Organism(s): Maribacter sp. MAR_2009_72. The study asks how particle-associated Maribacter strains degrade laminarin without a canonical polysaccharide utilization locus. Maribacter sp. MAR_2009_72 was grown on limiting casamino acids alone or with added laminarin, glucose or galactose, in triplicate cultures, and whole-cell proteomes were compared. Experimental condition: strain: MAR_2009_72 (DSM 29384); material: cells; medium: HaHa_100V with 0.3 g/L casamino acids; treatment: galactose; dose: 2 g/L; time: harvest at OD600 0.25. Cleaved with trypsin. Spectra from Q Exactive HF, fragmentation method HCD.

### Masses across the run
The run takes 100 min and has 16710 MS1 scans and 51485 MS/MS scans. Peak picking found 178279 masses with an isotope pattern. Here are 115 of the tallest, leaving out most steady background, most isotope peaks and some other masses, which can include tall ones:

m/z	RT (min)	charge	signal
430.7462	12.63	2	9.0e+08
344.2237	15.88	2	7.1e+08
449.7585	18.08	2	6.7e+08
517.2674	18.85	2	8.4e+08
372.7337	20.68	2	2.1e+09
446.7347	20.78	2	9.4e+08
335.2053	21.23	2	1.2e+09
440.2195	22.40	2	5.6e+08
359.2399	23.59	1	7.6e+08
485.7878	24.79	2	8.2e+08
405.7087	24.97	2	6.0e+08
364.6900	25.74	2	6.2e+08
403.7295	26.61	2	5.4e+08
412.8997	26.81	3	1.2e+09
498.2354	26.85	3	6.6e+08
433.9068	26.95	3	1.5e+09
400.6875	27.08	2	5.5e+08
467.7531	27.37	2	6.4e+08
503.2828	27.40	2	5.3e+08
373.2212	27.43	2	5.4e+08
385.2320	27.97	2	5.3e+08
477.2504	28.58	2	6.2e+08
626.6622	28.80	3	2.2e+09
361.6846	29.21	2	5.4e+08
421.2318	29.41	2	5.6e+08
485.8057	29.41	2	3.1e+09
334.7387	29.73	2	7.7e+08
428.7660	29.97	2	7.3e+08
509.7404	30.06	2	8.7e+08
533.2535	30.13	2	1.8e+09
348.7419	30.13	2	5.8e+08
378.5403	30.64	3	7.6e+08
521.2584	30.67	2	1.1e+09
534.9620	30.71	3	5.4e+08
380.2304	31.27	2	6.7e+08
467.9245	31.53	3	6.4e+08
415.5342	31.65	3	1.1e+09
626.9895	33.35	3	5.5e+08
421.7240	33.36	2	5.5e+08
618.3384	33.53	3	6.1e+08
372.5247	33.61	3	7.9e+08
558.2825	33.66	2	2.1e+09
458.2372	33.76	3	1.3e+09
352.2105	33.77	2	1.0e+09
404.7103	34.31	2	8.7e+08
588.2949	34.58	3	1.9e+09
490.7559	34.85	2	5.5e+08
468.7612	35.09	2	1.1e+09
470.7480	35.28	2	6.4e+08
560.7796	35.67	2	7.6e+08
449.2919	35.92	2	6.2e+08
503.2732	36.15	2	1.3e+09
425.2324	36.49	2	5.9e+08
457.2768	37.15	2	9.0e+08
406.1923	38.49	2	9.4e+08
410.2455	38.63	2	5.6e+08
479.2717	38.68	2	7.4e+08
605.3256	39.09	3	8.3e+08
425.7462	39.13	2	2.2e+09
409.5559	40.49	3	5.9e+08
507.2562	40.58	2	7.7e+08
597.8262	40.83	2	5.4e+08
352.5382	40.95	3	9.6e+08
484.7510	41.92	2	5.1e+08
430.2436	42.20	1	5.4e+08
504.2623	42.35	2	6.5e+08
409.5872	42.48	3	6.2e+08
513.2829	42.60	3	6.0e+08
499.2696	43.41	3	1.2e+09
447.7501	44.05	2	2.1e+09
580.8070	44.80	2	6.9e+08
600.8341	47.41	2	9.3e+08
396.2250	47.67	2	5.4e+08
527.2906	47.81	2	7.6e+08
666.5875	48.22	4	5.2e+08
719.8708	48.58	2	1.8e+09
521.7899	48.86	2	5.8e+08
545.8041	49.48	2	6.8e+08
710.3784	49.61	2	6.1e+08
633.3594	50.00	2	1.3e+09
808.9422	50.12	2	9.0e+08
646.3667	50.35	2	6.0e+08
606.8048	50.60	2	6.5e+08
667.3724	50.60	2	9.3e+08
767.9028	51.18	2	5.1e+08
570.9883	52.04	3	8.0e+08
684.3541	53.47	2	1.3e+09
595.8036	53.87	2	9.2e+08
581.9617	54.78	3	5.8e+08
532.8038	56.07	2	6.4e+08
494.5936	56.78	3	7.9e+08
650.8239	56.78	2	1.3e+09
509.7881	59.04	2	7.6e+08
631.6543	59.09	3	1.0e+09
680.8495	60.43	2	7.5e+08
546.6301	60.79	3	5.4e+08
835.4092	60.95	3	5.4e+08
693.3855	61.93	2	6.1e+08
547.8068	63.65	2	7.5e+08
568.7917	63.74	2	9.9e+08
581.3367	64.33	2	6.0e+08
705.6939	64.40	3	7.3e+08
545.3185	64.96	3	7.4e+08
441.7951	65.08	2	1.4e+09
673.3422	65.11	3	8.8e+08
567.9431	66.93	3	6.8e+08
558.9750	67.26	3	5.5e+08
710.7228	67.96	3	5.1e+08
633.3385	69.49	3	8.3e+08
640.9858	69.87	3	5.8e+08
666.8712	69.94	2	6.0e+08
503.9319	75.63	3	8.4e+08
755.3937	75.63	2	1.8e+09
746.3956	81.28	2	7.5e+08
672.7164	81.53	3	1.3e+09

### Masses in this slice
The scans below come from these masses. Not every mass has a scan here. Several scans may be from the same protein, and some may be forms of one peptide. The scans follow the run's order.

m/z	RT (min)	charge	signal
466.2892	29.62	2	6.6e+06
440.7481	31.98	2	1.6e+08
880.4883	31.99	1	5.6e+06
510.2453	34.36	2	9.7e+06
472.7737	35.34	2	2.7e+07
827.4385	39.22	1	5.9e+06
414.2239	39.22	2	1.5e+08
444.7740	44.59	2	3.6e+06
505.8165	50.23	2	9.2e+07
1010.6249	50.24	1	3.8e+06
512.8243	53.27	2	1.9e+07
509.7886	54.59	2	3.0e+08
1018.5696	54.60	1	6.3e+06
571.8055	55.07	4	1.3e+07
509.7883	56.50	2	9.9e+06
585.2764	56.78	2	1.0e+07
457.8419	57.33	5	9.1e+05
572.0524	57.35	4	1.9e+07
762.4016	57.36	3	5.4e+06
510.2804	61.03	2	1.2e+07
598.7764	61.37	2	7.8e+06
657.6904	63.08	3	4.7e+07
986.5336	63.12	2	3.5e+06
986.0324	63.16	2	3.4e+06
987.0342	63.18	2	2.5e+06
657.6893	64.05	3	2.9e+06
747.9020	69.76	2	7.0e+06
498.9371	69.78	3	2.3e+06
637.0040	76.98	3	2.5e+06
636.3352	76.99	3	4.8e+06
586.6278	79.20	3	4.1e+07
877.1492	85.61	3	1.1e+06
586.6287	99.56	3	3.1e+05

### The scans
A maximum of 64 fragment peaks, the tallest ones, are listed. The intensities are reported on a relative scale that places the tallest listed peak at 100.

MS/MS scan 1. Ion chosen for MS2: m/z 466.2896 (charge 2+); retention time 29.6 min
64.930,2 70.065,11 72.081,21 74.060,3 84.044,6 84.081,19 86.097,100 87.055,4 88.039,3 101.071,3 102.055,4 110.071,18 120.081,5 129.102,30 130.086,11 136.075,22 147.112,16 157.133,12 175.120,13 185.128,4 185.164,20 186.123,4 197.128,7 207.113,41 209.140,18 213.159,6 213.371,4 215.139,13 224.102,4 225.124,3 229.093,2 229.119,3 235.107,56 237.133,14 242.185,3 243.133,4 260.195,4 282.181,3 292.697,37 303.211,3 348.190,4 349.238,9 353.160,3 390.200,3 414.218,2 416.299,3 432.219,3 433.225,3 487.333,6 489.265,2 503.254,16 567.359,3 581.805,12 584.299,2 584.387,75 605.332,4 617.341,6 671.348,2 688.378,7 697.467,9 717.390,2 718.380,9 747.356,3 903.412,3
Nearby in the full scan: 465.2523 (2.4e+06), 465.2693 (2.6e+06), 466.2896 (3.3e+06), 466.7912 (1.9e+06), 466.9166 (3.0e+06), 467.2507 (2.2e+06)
ID: AYLPALKR
Posterior probability: 0.99
Fragment ions: 70.065 (Imm-P), 84.081 (Imm-K-NH3), 86.097 (Imm-L/I), 136.075 (Imm-Y), 157.133 (int AL-CO), 175.120 (y1), 185.128 (int AL), 207.113 (a2), 235.107 (b2), 242.185 (int LK), 282.181 (int LPA), 292.697 (y5²⁺), 303.211 (y2), 348.190 (b3), 349.238 (y6²⁺), 416.299 (y3), 487.333 (y4), 567.359 (y5-NH3), 584.387 (y5), 697.467 (y6)

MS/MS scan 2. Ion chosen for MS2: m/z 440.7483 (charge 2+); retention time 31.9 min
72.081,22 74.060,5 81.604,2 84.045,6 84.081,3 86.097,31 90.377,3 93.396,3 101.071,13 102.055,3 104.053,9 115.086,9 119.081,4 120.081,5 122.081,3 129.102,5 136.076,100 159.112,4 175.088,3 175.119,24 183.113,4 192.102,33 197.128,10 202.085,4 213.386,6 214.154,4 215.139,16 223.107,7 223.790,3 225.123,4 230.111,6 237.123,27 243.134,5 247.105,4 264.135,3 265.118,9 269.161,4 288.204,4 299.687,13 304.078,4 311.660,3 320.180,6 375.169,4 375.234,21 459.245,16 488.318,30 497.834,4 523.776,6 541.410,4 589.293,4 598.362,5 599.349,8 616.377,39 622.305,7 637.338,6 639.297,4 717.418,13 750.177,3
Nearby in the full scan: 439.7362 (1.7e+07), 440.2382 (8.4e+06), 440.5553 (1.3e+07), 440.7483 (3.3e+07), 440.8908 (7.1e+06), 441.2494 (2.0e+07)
ID: YTQLSLR
Posterior probability: 0.99
Fragment ions: 74.060 (Imm-T), 84.045 (Imm-Q-NH3), 86.097 (Imm-L/I), 101.071 (Imm-Q), 136.076 (Imm-Y), 175.119 (y1), 230.111 (int TQ), 237.123 (a2), 247.105 (b2-H2O), 265.118 (b2), 288.204 (y2), 299.687 (y5-H2O²⁺), 375.169 (b3-H2O), 375.234 (y3), 488.318 (y4), 598.362 (y5-H2O), 599.349 (y5-NH3), 616.377 (y5), 717.418 (y6)

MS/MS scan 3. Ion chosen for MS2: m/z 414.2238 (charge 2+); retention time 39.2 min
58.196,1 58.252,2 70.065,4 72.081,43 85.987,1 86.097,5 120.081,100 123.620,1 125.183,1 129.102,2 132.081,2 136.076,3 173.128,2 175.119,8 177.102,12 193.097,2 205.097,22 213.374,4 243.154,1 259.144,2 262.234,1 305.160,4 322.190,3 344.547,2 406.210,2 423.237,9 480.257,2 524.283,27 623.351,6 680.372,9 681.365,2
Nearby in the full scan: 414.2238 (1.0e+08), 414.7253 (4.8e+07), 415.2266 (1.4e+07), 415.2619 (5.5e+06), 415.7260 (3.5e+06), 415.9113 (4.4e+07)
ID: FGVTTFR
Posterior probability: 0.99
Fragment ions: 72.081 (Imm-V), 120.081 (Imm-F), 175.119 (y1), 177.102 (a2), 205.097 (b2), 305.160 (y2-NH3), 322.190 (y2), 406.210 (y3-NH3), 423.237 (y3), 524.283 (y4), 623.351 (y5), 680.372 (y6)

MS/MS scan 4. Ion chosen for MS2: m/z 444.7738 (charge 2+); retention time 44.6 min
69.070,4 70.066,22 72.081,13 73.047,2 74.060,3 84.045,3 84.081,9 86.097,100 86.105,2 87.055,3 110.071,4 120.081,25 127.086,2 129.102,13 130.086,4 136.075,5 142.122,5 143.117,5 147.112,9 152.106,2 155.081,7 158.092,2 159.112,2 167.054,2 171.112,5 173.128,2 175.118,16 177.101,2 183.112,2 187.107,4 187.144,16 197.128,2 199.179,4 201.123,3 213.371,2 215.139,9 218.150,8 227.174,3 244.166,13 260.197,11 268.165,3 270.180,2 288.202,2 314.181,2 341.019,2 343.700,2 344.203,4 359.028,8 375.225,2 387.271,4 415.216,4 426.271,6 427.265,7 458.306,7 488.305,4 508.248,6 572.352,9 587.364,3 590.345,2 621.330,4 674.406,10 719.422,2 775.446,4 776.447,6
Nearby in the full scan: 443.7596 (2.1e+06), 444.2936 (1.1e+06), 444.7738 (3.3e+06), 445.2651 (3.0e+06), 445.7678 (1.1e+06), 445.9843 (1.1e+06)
ID: ITSVLDIK
Posterior probability: 0.99
Fragment ions: 72.081 (Imm-V), 74.060 (Imm-T), 84.081 (Imm-K-NH3), 86.097 (Imm-L/I), 129.102 (y1-H2O), 130.086 (y1-NH3), 147.112 (y1), 159.112 (int SV-CO), 187.107 (int SV), 187.144 (a2), 197.128 (b2-H2O), 215.139 (b2), 260.197 (y2), 375.225 (y3), 415.216 (int SVLD), 488.305 (y4), 674.406 (y6), 775.446 (y7)

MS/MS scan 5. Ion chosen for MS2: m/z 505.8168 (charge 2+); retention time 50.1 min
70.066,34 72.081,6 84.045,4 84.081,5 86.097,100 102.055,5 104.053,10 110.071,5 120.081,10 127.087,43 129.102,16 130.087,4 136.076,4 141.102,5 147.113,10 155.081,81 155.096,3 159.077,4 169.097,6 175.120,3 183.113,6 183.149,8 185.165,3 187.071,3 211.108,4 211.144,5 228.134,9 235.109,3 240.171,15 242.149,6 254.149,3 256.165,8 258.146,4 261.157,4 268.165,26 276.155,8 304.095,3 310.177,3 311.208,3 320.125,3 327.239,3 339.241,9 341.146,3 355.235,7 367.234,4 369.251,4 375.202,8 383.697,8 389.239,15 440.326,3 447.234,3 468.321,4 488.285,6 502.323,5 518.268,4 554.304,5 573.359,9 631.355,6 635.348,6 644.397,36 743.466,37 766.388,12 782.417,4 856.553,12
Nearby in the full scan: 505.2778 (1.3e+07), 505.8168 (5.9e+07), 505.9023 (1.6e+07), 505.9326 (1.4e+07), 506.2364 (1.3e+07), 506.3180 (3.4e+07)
ID: GPIVAAILEK
Posterior probability: 0.99
Fragment ions: 70.066 (Imm-P), 72.081 (Imm-V), 84.045 (Imm-E-H2O), 84.081 (Imm-K-NH3), 86.097 (Imm-L/I), 102.055 (Imm-E), 127.087 (a2), 129.102 (y1-H2O), 130.087 (y1-NH3), 147.113 (y1), 155.081 (b2), 183.149 (int PI-CO), 211.144 (int PI), 240.171 (a3), 242.149 (int VAA), 256.165 (int AAI), 258.146 (y2-H2O), 268.165 (b3), 276.155 (y2), 339.241 (a4), 355.235 (int IVAA), 367.234 (b4), 369.251 (int AAIL), 389.239 (y3), 502.323 (y4), 573.359 (y5), 644.397 (y6), 743.466 (y7), 856.553 (y8)
Likely also present: INFFINNK, charge 2, m/z 505.28; its peaks: 228.134 (b2), 261.157 (y2), 375.202 (b3), 488.285 (y4), 635.348 (y5), 782.417 (y6)

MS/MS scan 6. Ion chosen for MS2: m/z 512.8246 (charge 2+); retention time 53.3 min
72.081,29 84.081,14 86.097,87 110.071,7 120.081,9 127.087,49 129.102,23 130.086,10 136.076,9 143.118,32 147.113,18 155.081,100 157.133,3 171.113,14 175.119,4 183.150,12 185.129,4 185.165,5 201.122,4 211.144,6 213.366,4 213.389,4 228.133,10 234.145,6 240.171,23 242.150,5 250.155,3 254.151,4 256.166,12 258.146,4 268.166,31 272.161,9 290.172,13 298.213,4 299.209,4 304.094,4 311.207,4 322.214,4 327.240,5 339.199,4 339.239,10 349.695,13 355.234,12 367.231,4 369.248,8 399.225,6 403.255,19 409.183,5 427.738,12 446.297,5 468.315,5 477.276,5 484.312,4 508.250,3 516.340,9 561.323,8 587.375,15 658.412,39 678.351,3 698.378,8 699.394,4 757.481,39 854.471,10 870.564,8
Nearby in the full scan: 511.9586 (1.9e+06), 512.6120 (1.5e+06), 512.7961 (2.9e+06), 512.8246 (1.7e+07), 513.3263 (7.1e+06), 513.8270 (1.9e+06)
Compared with scan 5, the neutral mass is about 14.02 Da heavier. Recurring here: that scan's b2, b3, b4 and y1. Shifted by that mass: scan 5's y2 to 290.172, y3 to 403.255, y4 to 516.340, y5 to 587.375, y6 to 658.412.
ID: GPIVAAILE(me)K
Posterior probability: 0.90
Fragment ions: 72.081 (Imm-V), 84.081 (Imm-K-NH3), 86.097 (Imm-L/I), 127.087 (a2), 129.102 (y1-H2O), 130.086 (y1-NH3), 143.118 (int VA-CO), 147.113 (y1), 155.081 (b2), 157.133 (int AI-CO), 171.113 (int VA), 183.150 (int PI-CO), 185.129 (int AI), 211.144 (int PI), 240.171 (a3), 242.150 (int VAA), 250.155 (b3-H2O), 256.166 (int AAI), 268.166 (b3), 272.161 (y2-H2O), 290.172 (y2), 298.213 (int AIL), 339.239 (a4), 355.234 (int IVAA), 367.231 (b4), 369.248 (int AAIL), 403.255 (y3), 484.312 (y9²⁺), 516.340 (y4), 587.375 (y5), 658.412 (y6), 757.481 (y7), 870.564 (y8)

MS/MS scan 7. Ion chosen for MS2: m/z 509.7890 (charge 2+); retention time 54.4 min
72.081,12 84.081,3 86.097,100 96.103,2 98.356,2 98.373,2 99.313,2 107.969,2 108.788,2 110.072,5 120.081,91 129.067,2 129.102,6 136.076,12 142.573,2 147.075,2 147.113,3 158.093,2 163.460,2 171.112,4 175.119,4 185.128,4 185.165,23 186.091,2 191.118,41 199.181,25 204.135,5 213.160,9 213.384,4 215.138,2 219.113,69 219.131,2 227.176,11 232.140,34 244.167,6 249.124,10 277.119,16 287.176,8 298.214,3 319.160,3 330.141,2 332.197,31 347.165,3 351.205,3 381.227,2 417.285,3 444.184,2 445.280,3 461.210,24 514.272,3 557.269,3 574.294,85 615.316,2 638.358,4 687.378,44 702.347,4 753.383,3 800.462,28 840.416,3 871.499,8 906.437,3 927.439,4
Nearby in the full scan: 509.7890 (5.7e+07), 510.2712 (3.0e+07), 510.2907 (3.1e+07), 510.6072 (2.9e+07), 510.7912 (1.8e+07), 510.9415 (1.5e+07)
ID: FALILNDGR
Posterior probability: 0.99
Fragment ions: 86.097 (Imm-L/I), 120.081 (Imm-F), 158.093 (y1-NH3), 175.119 (y1), 185.128 (int AL), 191.118 (a2), 199.181 (int LI-CO), 219.113 (b2), 227.176 (int LI), 232.140 (y2), 298.214 (int ALI), 330.141 (y3-NH3), 332.197 (b3), 347.165 (y3), 417.285 (a4), 444.184 (y4-NH3), 445.280 (b4), 461.210 (y4), 557.269 (y5-NH3), 574.294 (y5), 687.378 (y6), 800.462 (y7), 871.499 (y8)
Likely also present: LVFEISSDGSIHPK, charge 3, m/z 510.27; its peaks: 147.113 (y1), 213.160 (b2), 244.167 (y2), 381.227 (y3), 638.358 (y6), 753.383 (y7), 840.416 (y8)

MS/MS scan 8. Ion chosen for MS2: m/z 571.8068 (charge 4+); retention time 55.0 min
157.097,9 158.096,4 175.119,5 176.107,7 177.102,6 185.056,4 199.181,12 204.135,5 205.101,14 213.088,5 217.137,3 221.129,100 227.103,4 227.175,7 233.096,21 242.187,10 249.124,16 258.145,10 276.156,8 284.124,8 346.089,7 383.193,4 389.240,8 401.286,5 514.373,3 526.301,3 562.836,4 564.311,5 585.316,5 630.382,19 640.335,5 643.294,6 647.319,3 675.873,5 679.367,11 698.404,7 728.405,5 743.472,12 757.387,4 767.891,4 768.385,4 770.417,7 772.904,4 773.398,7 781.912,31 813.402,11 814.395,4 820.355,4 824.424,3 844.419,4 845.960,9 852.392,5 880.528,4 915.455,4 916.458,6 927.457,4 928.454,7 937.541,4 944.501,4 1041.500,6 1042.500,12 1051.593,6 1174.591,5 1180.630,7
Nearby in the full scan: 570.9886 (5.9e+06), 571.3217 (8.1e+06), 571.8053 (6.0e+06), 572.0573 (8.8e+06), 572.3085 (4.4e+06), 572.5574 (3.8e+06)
ID: TFTMIKPDAVENGHIGAILEK
Posterior probability: 0.99
Fragment ions: 205.101 (int TM-CO), 213.088 (int PD), 221.129 (a2), 233.096 (int TM), 242.187 (int IK), 249.124 (b2), 258.145 (y2-H2O), 276.156 (y2), 284.124 (int PDA), 383.193 (int PDAV), 389.240 (y3), 526.301 (y10²⁺), 564.311 (y16³⁺), 630.382 (y6), 675.873 (y13²⁺), 679.367 (y19³⁺), 743.472 (y7), 772.904 (y15-H2O²⁺), 773.398 (y15-NH3²⁺), 781.912 (y15²⁺), 845.960 (y16²⁺), 880.528 (y8), 916.458 (b8-H2O), 937.541 (y9), 1051.593 (y10), 1180.630 (y11)
Likely also present: ILDRGEAGDNVGILLR, charge 3, m/z 570.99; its peaks: 175.119 (y1), 227.175 (b2), 401.286 (y3), 514.373 (y4), 927.457 (b9), 1041.500 (b10)

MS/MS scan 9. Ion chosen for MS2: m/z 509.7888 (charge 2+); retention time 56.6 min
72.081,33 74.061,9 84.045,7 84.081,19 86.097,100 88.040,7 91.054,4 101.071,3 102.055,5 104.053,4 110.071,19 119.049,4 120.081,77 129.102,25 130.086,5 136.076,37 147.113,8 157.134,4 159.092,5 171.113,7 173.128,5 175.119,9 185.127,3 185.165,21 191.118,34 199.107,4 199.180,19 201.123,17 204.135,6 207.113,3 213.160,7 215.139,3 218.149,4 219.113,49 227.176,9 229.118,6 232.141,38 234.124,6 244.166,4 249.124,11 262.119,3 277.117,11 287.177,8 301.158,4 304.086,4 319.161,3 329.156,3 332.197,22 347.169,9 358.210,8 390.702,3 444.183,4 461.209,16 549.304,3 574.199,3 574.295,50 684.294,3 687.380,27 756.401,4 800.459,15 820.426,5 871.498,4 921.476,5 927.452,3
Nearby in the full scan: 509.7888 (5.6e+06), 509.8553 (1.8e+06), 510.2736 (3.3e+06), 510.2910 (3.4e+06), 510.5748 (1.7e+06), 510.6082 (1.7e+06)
The same precursor as scan 7, but 2 min later. The peaks in common include that scan's y1, y2, y3, y4, y5, y6, y7 and y8.
ID: FALILNDGR
Posterior probability: 0.99
Fragment ions: 86.097 (Imm-L/I), 88.040 (Imm-D), 120.081 (Imm-F), 157.134 (int AL-CO), 175.119 (y1), 185.127 (int AL), 191.118 (a2), 199.180 (int LI-CO), 219.113 (b2), 227.176 (int LI), 232.141 (y2), 329.156 (y3-H2O), 332.197 (b3), 347.169 (y3), 444.183 (y4-NH3), 461.209 (y4), 574.295 (y5), 687.380 (y6), 800.459 (y7), 871.498 (y8)

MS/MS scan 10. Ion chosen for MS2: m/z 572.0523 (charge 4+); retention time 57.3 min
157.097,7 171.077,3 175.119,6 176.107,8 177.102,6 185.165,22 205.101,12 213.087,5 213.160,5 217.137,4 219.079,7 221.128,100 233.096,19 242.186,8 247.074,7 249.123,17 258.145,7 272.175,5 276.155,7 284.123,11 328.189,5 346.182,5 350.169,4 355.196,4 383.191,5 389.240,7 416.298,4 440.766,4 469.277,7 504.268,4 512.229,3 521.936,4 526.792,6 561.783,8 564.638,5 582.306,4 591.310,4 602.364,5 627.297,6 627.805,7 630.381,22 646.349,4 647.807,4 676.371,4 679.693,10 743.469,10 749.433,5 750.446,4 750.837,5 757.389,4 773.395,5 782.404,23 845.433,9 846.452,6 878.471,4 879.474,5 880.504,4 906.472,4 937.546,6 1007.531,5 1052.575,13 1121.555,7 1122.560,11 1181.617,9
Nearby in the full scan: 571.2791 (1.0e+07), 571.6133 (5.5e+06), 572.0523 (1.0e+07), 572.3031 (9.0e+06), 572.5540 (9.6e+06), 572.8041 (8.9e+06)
Against scan 8, the neutral mass is about 0.98 Da heavier. Recurring here: scan 8's b2, y2, y3, y6, y7 and y9. Moved by the same mass, divided by the ion's charge: that scan's y10 to 1052.575, y10²⁺ to 526.792, y11 to 1181.617, y13²⁺ to 676.371, y15²⁺ to 782.404.
ID: TFTMIKPDAVEN(deam)GHIGAILEK
Posterior probability: 0.99
Fragment ions: 205.101 (int TM-CO), 213.087 (int PD), 221.128 (a2), 233.096 (int TM), 242.186 (int IK), 249.123 (b2), 258.145 (y2-H2O), 276.155 (y2), 284.123 (int PDA), 346.182 (int TMI), 350.169 (b3), 383.191 (int PDAV), 389.240 (y3), 440.766 (y8²⁺), 469.277 (y9²⁺), 521.936 (y15³⁺), 526.792 (y10²⁺), 564.638 (y16³⁺), 582.306 (y11-H2O²⁺), 591.310 (y11²⁺), 630.381 (y6), 676.371 (y13²⁺), 679.693 (y19³⁺), 743.469 (y7), 773.395 (y15-H2O²⁺), 782.404 (y15²⁺), 846.452 (y16²⁺), 937.546 (y9), 1052.575 (y10), 1181.617 (y11)

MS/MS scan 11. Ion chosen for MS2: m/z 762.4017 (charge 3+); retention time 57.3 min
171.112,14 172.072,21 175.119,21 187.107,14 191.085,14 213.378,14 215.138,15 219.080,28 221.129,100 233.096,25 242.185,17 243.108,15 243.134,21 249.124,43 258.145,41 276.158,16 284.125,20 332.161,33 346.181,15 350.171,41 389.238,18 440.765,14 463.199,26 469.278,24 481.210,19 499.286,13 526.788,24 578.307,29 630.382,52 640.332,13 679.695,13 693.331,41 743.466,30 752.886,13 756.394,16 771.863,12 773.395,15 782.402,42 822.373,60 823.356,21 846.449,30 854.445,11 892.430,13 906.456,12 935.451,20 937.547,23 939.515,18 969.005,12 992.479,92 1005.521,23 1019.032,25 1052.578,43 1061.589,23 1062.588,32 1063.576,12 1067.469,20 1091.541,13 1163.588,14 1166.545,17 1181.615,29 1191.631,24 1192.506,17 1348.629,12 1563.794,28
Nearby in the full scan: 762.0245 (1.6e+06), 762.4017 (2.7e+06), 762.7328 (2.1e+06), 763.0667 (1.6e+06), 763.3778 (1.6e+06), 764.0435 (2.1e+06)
The same neutral mass as scan 10, in a different charge state and at about the same time. Recurring here: that scan's y9, y9²⁺, y10, y10²⁺, y11, y15²⁺, y16²⁺ and y19³⁺.
ID: TFTMIKPDAVEN(deam)GHIGAILEK
Posterior probability: 0.99
Fragment ions: 171.112 (int AV), 215.138 (int LE-CO), 221.129 (a2), 233.096 (int TM), 242.185 (int IK), 243.134 (int LE), 249.124 (b2), 258.145 (y2-H2O), 276.158 (y2), 284.125 (int PDA), 332.161 (b3-H2O), 346.181 (int TMI), 350.171 (b3), 389.238 (y3), 440.765 (y8²⁺), 463.199 (b4-H2O), 469.278 (y9²⁺), 481.210 (b4), 526.788 (y10²⁺), 630.382 (y6), 679.695 (y19³⁺), 743.466 (y7), 756.394 (p-H2O³⁺), 771.863 (b14²⁺), 773.395 (y15-H2O²⁺), 782.402 (y15²⁺), 846.449 (y16²⁺), 892.430 (b17²⁺), 937.547 (y9), 1005.521 (b9), 1019.032 (y19²⁺), 1052.578 (y10), 1163.588 (y11-H2O), 1181.615 (y11), 1348.629 (b12), 1563.794 (y15)

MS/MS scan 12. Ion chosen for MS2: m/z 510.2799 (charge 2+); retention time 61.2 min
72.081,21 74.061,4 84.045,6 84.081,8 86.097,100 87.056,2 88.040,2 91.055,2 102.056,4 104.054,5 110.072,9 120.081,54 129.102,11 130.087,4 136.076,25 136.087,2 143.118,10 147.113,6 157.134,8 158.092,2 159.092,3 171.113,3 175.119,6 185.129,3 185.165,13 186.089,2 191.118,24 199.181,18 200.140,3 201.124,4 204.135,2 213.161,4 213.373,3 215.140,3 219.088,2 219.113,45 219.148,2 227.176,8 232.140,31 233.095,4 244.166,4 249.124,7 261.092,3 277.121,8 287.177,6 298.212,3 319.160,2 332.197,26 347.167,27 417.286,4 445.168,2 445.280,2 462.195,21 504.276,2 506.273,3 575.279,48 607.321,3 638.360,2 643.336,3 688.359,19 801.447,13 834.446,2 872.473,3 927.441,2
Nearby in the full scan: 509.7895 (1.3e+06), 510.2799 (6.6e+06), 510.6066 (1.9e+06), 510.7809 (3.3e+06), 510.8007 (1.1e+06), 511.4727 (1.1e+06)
Relative to scan 7, this peptide measures about 0.98 Da heavier. The peaks in common include that scan's b2, b3, b4, y1, y2 and y3. Moved by the same mass: scan 7's y4 to 462.195, y5 to 575.279, y6 to 688.359, y7 to 801.447.
ID: FALILN(deam)DGR
Posterior probability: 0.99
Fragment ions: 86.097 (Imm-L/I), 88.040 (Imm-D), 120.081 (Imm-F), 157.134 (int AL-CO), 158.092 (y1-NH3), 175.119 (y1), 185.129 (int AL), 191.118 (a2), 199.181 (int LI-CO), 219.113 (b2), 227.176 (int LI), 232.140 (y2), 298.212 (int ALI), 332.197 (b3), 347.167 (y3), 417.286 (a4), 445.168 (y4-NH3), 445.280 (b4), 462.195 (y4), 575.279 (y5), 688.359 (y6), 801.447 (y7)

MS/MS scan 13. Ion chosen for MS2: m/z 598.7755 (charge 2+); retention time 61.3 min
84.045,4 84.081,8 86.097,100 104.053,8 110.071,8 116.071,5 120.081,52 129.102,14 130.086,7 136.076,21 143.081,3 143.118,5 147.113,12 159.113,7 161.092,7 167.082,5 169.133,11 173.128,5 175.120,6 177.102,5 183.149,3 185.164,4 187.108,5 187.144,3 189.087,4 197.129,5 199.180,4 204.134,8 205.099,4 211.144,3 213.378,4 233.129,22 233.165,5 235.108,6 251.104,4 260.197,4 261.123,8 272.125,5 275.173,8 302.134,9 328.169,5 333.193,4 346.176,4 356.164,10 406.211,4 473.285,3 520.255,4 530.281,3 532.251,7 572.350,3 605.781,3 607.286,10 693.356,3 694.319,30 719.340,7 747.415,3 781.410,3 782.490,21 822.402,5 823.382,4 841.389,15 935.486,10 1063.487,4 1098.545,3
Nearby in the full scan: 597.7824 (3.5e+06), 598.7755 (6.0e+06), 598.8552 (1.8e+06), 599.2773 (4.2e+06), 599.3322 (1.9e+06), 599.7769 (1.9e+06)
ID: unknown

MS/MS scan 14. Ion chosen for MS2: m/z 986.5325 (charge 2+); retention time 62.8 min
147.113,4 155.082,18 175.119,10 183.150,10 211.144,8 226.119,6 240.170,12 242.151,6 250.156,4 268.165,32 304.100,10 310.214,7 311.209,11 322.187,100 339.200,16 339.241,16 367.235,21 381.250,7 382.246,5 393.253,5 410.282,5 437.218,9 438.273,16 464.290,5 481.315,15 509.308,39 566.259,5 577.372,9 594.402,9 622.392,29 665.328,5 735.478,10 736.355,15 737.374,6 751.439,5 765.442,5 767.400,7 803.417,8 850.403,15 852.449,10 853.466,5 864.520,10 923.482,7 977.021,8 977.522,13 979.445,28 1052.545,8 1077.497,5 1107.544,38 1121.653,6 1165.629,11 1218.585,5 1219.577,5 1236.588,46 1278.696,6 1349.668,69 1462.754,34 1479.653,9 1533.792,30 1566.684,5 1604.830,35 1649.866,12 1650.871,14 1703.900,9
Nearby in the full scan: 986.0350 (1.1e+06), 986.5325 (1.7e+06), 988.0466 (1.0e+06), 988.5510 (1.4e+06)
ID: GPIVAAILEKENAVEDFR with an M+1 precursor
Posterior probability: 0.99
Fragment ions: 155.082 (b2), 175.119 (y1), 183.150 (int PI-CO), 211.144 (int PI), 240.170 (a3), 242.151 (int VAA), 250.156 (b3-H2O), 268.165 (b3), 310.214 (int PIV), 322.187 (y2), 339.241 (a4), 367.235 (b4), 381.250 (int PIVA), 437.218 (y3), 438.273 (b5), 481.315 (a6), 509.308 (b6), 566.259 (y4), 594.402 (a7), 622.392 (b7), 665.328 (y5), 735.478 (b8), 736.355 (y6), 767.400 (y13²⁺), 850.403 (y7), 852.449 (y15²⁺), 864.520 (b9), 977.021 (p-H2O²⁺), 977.522 (p-NH3²⁺), 979.445 (y8), 1107.544 (y9), 1121.653 (b11), 1218.585 (y10-H2O), 1236.588 (y10), 1349.668 (y11), 1462.754 (y12), 1533.792 (y13), 1604.830 (y14), 1649.866 (b16), 1650.871 (b16+i), 1703.900 (y15)

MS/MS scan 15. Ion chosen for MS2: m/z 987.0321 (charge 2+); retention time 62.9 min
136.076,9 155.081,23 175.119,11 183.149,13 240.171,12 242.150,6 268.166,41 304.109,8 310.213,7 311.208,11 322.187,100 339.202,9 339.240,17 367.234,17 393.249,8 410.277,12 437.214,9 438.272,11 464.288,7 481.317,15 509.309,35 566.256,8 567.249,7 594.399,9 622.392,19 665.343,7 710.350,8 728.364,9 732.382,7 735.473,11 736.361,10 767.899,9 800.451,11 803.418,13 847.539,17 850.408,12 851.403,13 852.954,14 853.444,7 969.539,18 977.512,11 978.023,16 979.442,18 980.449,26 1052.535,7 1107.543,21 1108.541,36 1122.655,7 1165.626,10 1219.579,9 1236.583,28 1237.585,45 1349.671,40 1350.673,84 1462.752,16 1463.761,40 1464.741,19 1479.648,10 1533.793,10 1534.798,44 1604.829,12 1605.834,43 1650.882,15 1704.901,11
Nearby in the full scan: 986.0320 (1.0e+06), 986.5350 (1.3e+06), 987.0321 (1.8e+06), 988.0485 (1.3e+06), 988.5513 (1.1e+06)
ID: GPIVAAILEKEN(deam)AVEDFR with an M+1 precursor
Posterior probability: 0.45
Runners-up: GPIVAAILEKENAVEDFR with an M+2 precursor, 0.40
Fragment ions (first sequence): 155.081 (b2), 175.119 (y1), 240.171 (a3), 268.166 (b3), 310.213 (int PIV), 322.187 (y2), 339.240 (a4), 367.234 (b4), 410.277 (a5), 437.214 (y3), 438.272 (b5), 481.317 (a6), 509.309 (b6), 566.256 (y4), 594.399 (a7), 622.392 (b7), 665.343 (y5), 732.382 (y12²⁺), 735.473 (b8), 736.361 (y6), 767.899 (y13²⁺), 803.418 (y14²⁺), 851.403 (y7), 852.954 (y15²⁺), 977.512 (p-H2O²⁺), 978.023 (p-NH3²⁺), 980.449 (y8), 1108.541 (y9), 1219.579 (y10-H2O), 1237.585 (y10), 1350.673 (y11), 1463.761 (y12), 1534.798 (y13), 1605.834 (y14), 1650.882 (b16), 1704.901 (y15)

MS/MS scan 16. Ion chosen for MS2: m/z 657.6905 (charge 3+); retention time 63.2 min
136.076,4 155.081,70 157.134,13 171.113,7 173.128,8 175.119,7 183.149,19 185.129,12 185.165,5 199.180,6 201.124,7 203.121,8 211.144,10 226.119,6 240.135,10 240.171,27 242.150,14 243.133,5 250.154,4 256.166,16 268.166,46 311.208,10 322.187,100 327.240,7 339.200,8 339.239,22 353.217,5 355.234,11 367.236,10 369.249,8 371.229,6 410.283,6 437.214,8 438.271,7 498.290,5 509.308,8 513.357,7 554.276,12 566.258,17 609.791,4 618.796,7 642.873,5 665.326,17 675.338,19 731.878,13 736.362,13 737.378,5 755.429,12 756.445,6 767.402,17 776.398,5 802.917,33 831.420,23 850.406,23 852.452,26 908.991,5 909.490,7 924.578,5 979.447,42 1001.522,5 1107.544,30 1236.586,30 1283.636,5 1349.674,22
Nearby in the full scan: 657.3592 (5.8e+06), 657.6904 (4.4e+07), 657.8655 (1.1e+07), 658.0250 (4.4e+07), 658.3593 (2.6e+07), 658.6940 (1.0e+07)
Compared with scan 5, the neutral mass is about 960.43 Da heavier. Recurring here: scan 5's b2, b3 and b4. Shifted by that mass: that scan's y1 to 1107.544 (y9 here), y2 to 1236.586 (y10 here), y3 to 1349.674 (y11 here).
ID: GPIVAAILEKENAVEDFR
Posterior probability: 0.99
Fragment ions: 155.081 (b2), 157.134 (int AI-CO), 171.113 (int VA), 175.119 (y1), 183.149 (int PI-CO), 185.129 (int AI), 211.144 (int PI), 240.171 (a3), 242.150 (int VAA), 243.133 (int LE), 250.154 (b3-H2O), 256.166 (int AAI), 268.166 (b3), 322.187 (y2), 339.239 (a4), 353.217 (int LEK-H2O), 355.234 (int IVAA), 367.236 (b4), 369.249 (int AAIL), 371.229 (int LEK), 437.214 (y3), 438.271 (b5), 509.308 (b6), 554.276 (y9²⁺), 566.258 (y4), 609.791 (y10-H2O²⁺), 618.796 (y10²⁺), 665.326 (y5), 675.338 (y11²⁺), 731.878 (y12²⁺), 736.362 (y6), 767.402 (y13²⁺), 802.917 (y14²⁺), 850.406 (y7), 852.452 (y15²⁺), 908.991 (y16²⁺), 909.490 (y16²⁺+i), 979.447 (y8), 1107.544 (y9), 1236.586 (y10), 1349.674 (y11)

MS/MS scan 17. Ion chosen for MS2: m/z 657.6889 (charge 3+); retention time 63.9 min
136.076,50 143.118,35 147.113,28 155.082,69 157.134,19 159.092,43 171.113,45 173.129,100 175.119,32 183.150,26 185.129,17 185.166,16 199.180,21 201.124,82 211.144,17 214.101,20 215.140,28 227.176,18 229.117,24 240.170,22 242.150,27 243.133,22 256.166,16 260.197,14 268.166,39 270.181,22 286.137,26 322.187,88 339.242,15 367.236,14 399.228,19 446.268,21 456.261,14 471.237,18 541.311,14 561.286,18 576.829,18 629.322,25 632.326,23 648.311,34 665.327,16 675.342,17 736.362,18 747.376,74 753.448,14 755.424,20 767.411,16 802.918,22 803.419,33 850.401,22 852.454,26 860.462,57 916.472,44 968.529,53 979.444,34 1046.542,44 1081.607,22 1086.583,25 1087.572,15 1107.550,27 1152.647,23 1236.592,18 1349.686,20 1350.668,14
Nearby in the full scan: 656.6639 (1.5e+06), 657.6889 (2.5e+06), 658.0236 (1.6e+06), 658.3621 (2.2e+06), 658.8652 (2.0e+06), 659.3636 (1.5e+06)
Same precursor as scan 16. Recurring here: scan 16's y8, y9, y10, y11, y11²⁺, y13²⁺, y14²⁺ and y15²⁺.
ID: GPIVAAILEKENAVEDFR
Posterior probability: 0.99
Fragment ions: 155.082 (b2), 175.119 (y1), 240.170 (a3), 242.150 (int VAA), 256.166 (int AAI), 268.166 (b3), 322.187 (y2), 339.242 (a4), 367.236 (b4), 648.311 (y5-NH3), 665.327 (y5), 675.342 (y11²⁺), 736.362 (y6), 767.411 (y13²⁺), 802.918 (y14²⁺), 803.419 (y14²⁺+i), 850.401 (y7), 852.454 (y15²⁺), 979.444 (y8), 1107.550 (y9), 1236.592 (y10), 1349.686 (y11)

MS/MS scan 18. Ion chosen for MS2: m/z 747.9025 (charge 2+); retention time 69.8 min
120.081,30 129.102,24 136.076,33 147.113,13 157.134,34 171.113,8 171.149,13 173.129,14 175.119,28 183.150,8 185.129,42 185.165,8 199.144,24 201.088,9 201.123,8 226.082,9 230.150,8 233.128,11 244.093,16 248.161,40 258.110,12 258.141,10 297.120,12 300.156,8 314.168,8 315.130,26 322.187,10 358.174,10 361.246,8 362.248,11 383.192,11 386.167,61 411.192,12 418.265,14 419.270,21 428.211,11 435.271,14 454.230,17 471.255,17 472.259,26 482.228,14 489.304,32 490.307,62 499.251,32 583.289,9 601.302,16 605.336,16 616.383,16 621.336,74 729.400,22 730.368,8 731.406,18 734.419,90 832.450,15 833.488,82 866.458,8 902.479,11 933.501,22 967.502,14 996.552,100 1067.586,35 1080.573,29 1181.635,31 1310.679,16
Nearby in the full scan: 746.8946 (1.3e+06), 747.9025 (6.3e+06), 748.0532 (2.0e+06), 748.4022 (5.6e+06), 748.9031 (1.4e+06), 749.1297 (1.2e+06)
ID: LAENAYVLGEIFR
Posterior probability: 0.99
Fragment ions: 120.081 (Imm-F), 136.076 (Imm-Y), 157.134 (a2), 171.113 (int LG), 175.119 (y1), 185.129 (b2), 201.088 (int AE), 226.082 (int EN-H2O), 244.093 (int EN), 297.120 (int AEN-H2O), 300.156 (int LGE), 314.168 (b3), 315.130 (int AEN), 322.187 (y2), 386.167 (int AENA), 411.192 (b4-NH3), 428.211 (b4), 435.271 (y3), 471.255 (a5), 482.228 (b5-NH3), 499.251 (b5), 621.336 (y5), 734.419 (y6), 833.488 (y7), 996.552 (y8), 1067.586 (y9), 1181.635 (y10), 1310.679 (y11)

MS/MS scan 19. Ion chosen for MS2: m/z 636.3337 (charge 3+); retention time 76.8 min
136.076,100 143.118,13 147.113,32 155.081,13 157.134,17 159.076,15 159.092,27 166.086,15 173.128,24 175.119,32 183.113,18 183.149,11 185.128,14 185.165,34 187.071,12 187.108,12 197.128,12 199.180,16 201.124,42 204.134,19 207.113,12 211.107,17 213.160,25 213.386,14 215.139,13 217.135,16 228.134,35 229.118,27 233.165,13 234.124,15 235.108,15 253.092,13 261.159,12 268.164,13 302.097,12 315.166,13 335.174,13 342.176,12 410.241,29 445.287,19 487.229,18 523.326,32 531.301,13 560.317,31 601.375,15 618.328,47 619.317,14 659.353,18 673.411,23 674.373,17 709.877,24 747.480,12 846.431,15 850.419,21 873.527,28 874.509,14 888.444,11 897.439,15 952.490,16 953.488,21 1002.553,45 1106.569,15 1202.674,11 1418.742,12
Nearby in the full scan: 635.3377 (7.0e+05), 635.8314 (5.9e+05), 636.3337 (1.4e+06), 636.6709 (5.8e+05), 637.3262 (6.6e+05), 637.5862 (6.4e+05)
ID: INNFTDSIESLLDAAKR
Posterior probability: 0.99
Fragment ions: 175.119 (y1), 211.107 (b2-NH3), 228.134 (b2), 342.176 (b3), 445.287 (y4), 560.317 (y5), 659.353 (y12²⁺), 709.877 (y13²⁺), 873.527 (y8), 888.444 (y16-H2O²⁺), 1002.553 (y9), 1202.674 (y11), 1418.742 (y13)

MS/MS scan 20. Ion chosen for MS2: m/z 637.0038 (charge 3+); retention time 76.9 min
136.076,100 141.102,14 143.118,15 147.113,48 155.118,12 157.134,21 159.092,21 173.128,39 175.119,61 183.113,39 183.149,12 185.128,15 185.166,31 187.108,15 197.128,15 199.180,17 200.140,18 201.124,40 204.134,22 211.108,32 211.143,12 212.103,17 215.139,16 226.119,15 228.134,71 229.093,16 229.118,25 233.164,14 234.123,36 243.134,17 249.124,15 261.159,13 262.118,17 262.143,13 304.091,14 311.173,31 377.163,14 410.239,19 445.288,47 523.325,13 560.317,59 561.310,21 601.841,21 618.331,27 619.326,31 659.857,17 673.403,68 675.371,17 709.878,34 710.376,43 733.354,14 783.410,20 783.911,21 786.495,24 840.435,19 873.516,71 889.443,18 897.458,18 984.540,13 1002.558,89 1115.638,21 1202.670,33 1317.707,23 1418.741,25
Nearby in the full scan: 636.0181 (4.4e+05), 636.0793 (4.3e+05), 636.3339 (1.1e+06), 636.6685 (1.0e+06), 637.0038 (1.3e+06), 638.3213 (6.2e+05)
ID: INNFTDSIESLLDAAKR with an M+2 precursor
Posterior probability: 0.99
Fragment ions: 173.128 (int SI-CO), 175.119 (y1), 183.113 (int SI-H2O), 200.140 (a2), 201.124 (int SI), 211.108 (b2-NH3), 215.139 (int IE-CO), 228.134 (b2), 229.093 (int NN), 229.118 (int LD), 234.123 (int NF-CO), 243.134 (int IE), 249.124 (int FT), 262.118 (int NF), 445.288 (y4), 560.317 (y5), 601.841 (y11²⁺), 673.403 (y6), 709.878 (y13²⁺), 710.376 (y13²⁺+i), 783.410 (y14²⁺), 783.911 (y14²⁺+i), 786.495 (y7), 840.435 (y15²⁺), 873.516 (y8), 897.458 (y16²⁺), 984.540 (y9-H2O), 1002.558 (y9), 1115.638 (y10), 1202.670 (y11), 1317.707 (y12), 1418.741 (y13)

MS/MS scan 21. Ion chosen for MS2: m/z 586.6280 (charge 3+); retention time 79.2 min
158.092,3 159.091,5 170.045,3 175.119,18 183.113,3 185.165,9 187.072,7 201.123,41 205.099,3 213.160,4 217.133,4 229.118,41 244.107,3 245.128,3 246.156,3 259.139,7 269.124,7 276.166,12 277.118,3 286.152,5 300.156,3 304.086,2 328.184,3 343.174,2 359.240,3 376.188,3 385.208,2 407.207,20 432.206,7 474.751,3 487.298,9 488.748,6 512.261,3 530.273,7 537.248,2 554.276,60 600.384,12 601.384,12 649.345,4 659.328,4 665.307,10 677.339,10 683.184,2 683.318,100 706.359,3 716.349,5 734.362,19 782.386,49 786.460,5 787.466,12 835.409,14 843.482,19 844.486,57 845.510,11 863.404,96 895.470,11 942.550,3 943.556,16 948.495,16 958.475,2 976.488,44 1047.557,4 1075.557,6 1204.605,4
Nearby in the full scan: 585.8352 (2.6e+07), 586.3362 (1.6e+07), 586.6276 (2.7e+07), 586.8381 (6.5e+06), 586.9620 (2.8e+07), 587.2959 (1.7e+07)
ID: ERPFFGELVEFMTR
Posterior probability: 0.99
Fragment ions: 158.092 (y1-NH3), 175.119 (y1), 185.165 (int LV-CO), 187.072 (int GE), 201.123 (int VE-CO), 205.099 (int FG), 213.160 (int LV), 217.133 (int PF-CO), 229.118 (int VE), 245.128 (int PF), 259.139 (y2-NH3), 269.124 (b2-NH3), 276.166 (y2), 277.118 (int EF), 286.152 (b2), 300.156 (int GEL), 376.188 (int VEF), 407.207 (y3), 432.206 (b7²⁺), 488.748 (b8²⁺), 512.261 (b4-H2O), 530.273 (b4), 537.248 (y4-NH3), 554.276 (y4), 649.345 (a5), 659.328 (b5-H2O), 665.307 (y5-H2O), 677.339 (b5), 683.318 (y5), 716.349 (b6-H2O), 734.362 (b6), 782.386 (y6), 835.409 (a7), 863.404 (b7), 895.470 (y7), 948.495 (a8), 958.475 (b8-H2O), 976.488 (b8), 1047.557 (a9), 1075.557 (b9), 1204.605 (b10)

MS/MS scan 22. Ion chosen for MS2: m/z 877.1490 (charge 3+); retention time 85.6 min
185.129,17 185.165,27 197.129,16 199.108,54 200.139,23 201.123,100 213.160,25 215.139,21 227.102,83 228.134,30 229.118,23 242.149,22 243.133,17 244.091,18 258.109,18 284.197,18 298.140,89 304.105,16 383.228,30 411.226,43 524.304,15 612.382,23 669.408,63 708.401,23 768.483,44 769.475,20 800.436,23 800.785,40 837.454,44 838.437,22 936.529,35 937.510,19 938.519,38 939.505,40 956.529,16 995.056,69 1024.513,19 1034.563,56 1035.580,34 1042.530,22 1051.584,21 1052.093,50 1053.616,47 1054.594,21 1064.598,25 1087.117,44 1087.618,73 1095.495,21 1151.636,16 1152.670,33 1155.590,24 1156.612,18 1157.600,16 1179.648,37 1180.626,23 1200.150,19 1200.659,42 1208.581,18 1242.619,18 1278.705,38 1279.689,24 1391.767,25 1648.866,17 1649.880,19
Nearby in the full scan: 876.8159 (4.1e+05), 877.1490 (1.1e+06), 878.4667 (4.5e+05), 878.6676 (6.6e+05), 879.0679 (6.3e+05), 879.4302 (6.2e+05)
ID: DIPEAIINIQEIVDKVETFTLAR with an M+2 precursor
Posterior probability: 0.98
Fragment ions: 201.123 (a2), 229.118 (b2), 298.140 (int PEA), 411.226 (int IPEA), 524.304 (y9-NH3²⁺), 708.401 (y6), 837.454 (y7), 936.529 (y8), 938.519 (y16²⁺), 995.056 (y17²⁺), 1051.584 (y18²⁺), 1052.093 (y18²⁺+i), 1064.598 (y9), 1087.117 (y19²⁺), 1087.618 (y19²⁺+i), 1151.636 (y20²⁺), 1179.648 (y10), 1200.150 (y21²⁺), 1200.659 (y21²⁺+i), 1278.705 (y11), 1391.767 (y12), 1648.866 (y14), 1649.880 (y14+i)

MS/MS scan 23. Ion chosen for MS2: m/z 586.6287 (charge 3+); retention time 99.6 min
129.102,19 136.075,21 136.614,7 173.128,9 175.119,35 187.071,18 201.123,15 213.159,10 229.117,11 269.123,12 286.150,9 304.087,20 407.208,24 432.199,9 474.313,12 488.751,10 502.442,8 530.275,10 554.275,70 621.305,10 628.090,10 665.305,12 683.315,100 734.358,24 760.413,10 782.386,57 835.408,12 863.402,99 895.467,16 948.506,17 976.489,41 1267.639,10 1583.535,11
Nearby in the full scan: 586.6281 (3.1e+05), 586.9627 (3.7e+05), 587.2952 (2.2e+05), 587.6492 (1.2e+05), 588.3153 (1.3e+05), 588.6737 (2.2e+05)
Same precursor as scan 21, but 20 min later. Shared peaks include scan 21's b8, b8²⁺, y1, y3, y4, y5, y6 and y7.
ID: ERPFFGELVEFMTR
Posterior probability: 0.99
Fragment ions: 175.119 (y1), 187.071 (int GE), 201.123 (int VE-CO), 213.159 (int LV), 229.117 (int VE), 269.123 (b2-NH3), 286.150 (b2), 407.208 (y3), 432.199 (b7²⁺), 488.751 (b8²⁺), 530.275 (b4), 554.275 (y4), 665.305 (y5-H2O), 683.315 (y5), 734.358 (b6), 782.386 (y6), 835.408 (a7), 863.402 (b7), 895.467 (y7), 976.489 (b8)

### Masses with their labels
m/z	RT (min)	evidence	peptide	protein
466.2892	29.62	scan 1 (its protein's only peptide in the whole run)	AYLPALKR	NIPSNAP protein (A0ABY0UNV3) (rests on one peptide)
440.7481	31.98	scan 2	YTQLSLR	ndk
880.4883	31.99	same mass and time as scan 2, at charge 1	YTQLSLR	ndk
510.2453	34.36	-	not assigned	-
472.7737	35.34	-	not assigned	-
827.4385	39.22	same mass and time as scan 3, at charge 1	FGVTTFR	-
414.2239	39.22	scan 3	FGVTTFR	-
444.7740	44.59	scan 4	ITSVLDIK	-
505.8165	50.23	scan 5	GPIVAAILEK	ndk
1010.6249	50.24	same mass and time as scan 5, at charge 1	GPIVAAILEK	ndk
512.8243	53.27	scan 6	GPIVAAILE(me)K	ndk
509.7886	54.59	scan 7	FALILNDGR	-
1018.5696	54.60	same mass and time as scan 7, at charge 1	FALILNDGR	-
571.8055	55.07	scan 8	TFTMIKPDAVENGHIGAILEK	ndk
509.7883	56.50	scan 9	FALILNDGR	-
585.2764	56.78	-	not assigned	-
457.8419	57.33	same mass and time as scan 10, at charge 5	TFTMIKPDAVEN(deam)GHIGAILEK	ndk
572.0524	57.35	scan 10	TFTMIKPDAVEN(deam)GHIGAILEK	ndk
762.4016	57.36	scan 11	TFTMIKPDAVEN(deam)GHIGAILEK	ndk
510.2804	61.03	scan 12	FALILN(deam)DGR	-
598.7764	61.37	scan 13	not assigned	-
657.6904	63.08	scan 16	GPIVAAILEKENAVEDFR	ndk
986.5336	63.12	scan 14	GPIVAAILEKENAVEDFR with an M+1 precursor	ndk
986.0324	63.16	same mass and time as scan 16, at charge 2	GPIVAAILEKENAVEDFR	ndk
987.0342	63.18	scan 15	GPIVAAILEKEN(deam)AVEDFR with an M+1 precursor (uncertain)	ndk
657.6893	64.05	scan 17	GPIVAAILEKENAVEDFR	ndk
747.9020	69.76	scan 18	LAENAYVLGEIFR	-
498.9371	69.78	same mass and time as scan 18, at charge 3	LAENAYVLGEIFR	-
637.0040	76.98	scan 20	INNFTDSIESLLDAAKR with an M+2 precursor	-
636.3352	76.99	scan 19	INNFTDSIESLLDAAKR	-
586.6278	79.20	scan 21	ERPFFGELVEFMTR	ndk
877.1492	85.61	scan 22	DIPEAIINIQEIVDKVETFTLAR with an M+2 precursor	-
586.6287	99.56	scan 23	ERPFFGELVEFMTR	ndk

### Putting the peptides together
- Scans 2, 5, 6, 8, 10, 11, 14, 15, 16, 17, 21 and 23: 5 peptides of Nucleoside diphosphate kinase (ndk, A0ABY0UJC4, Maribacter dokdonensis). These scans cover residues 6-26, 39-45 and 56-87 of its 139 residues.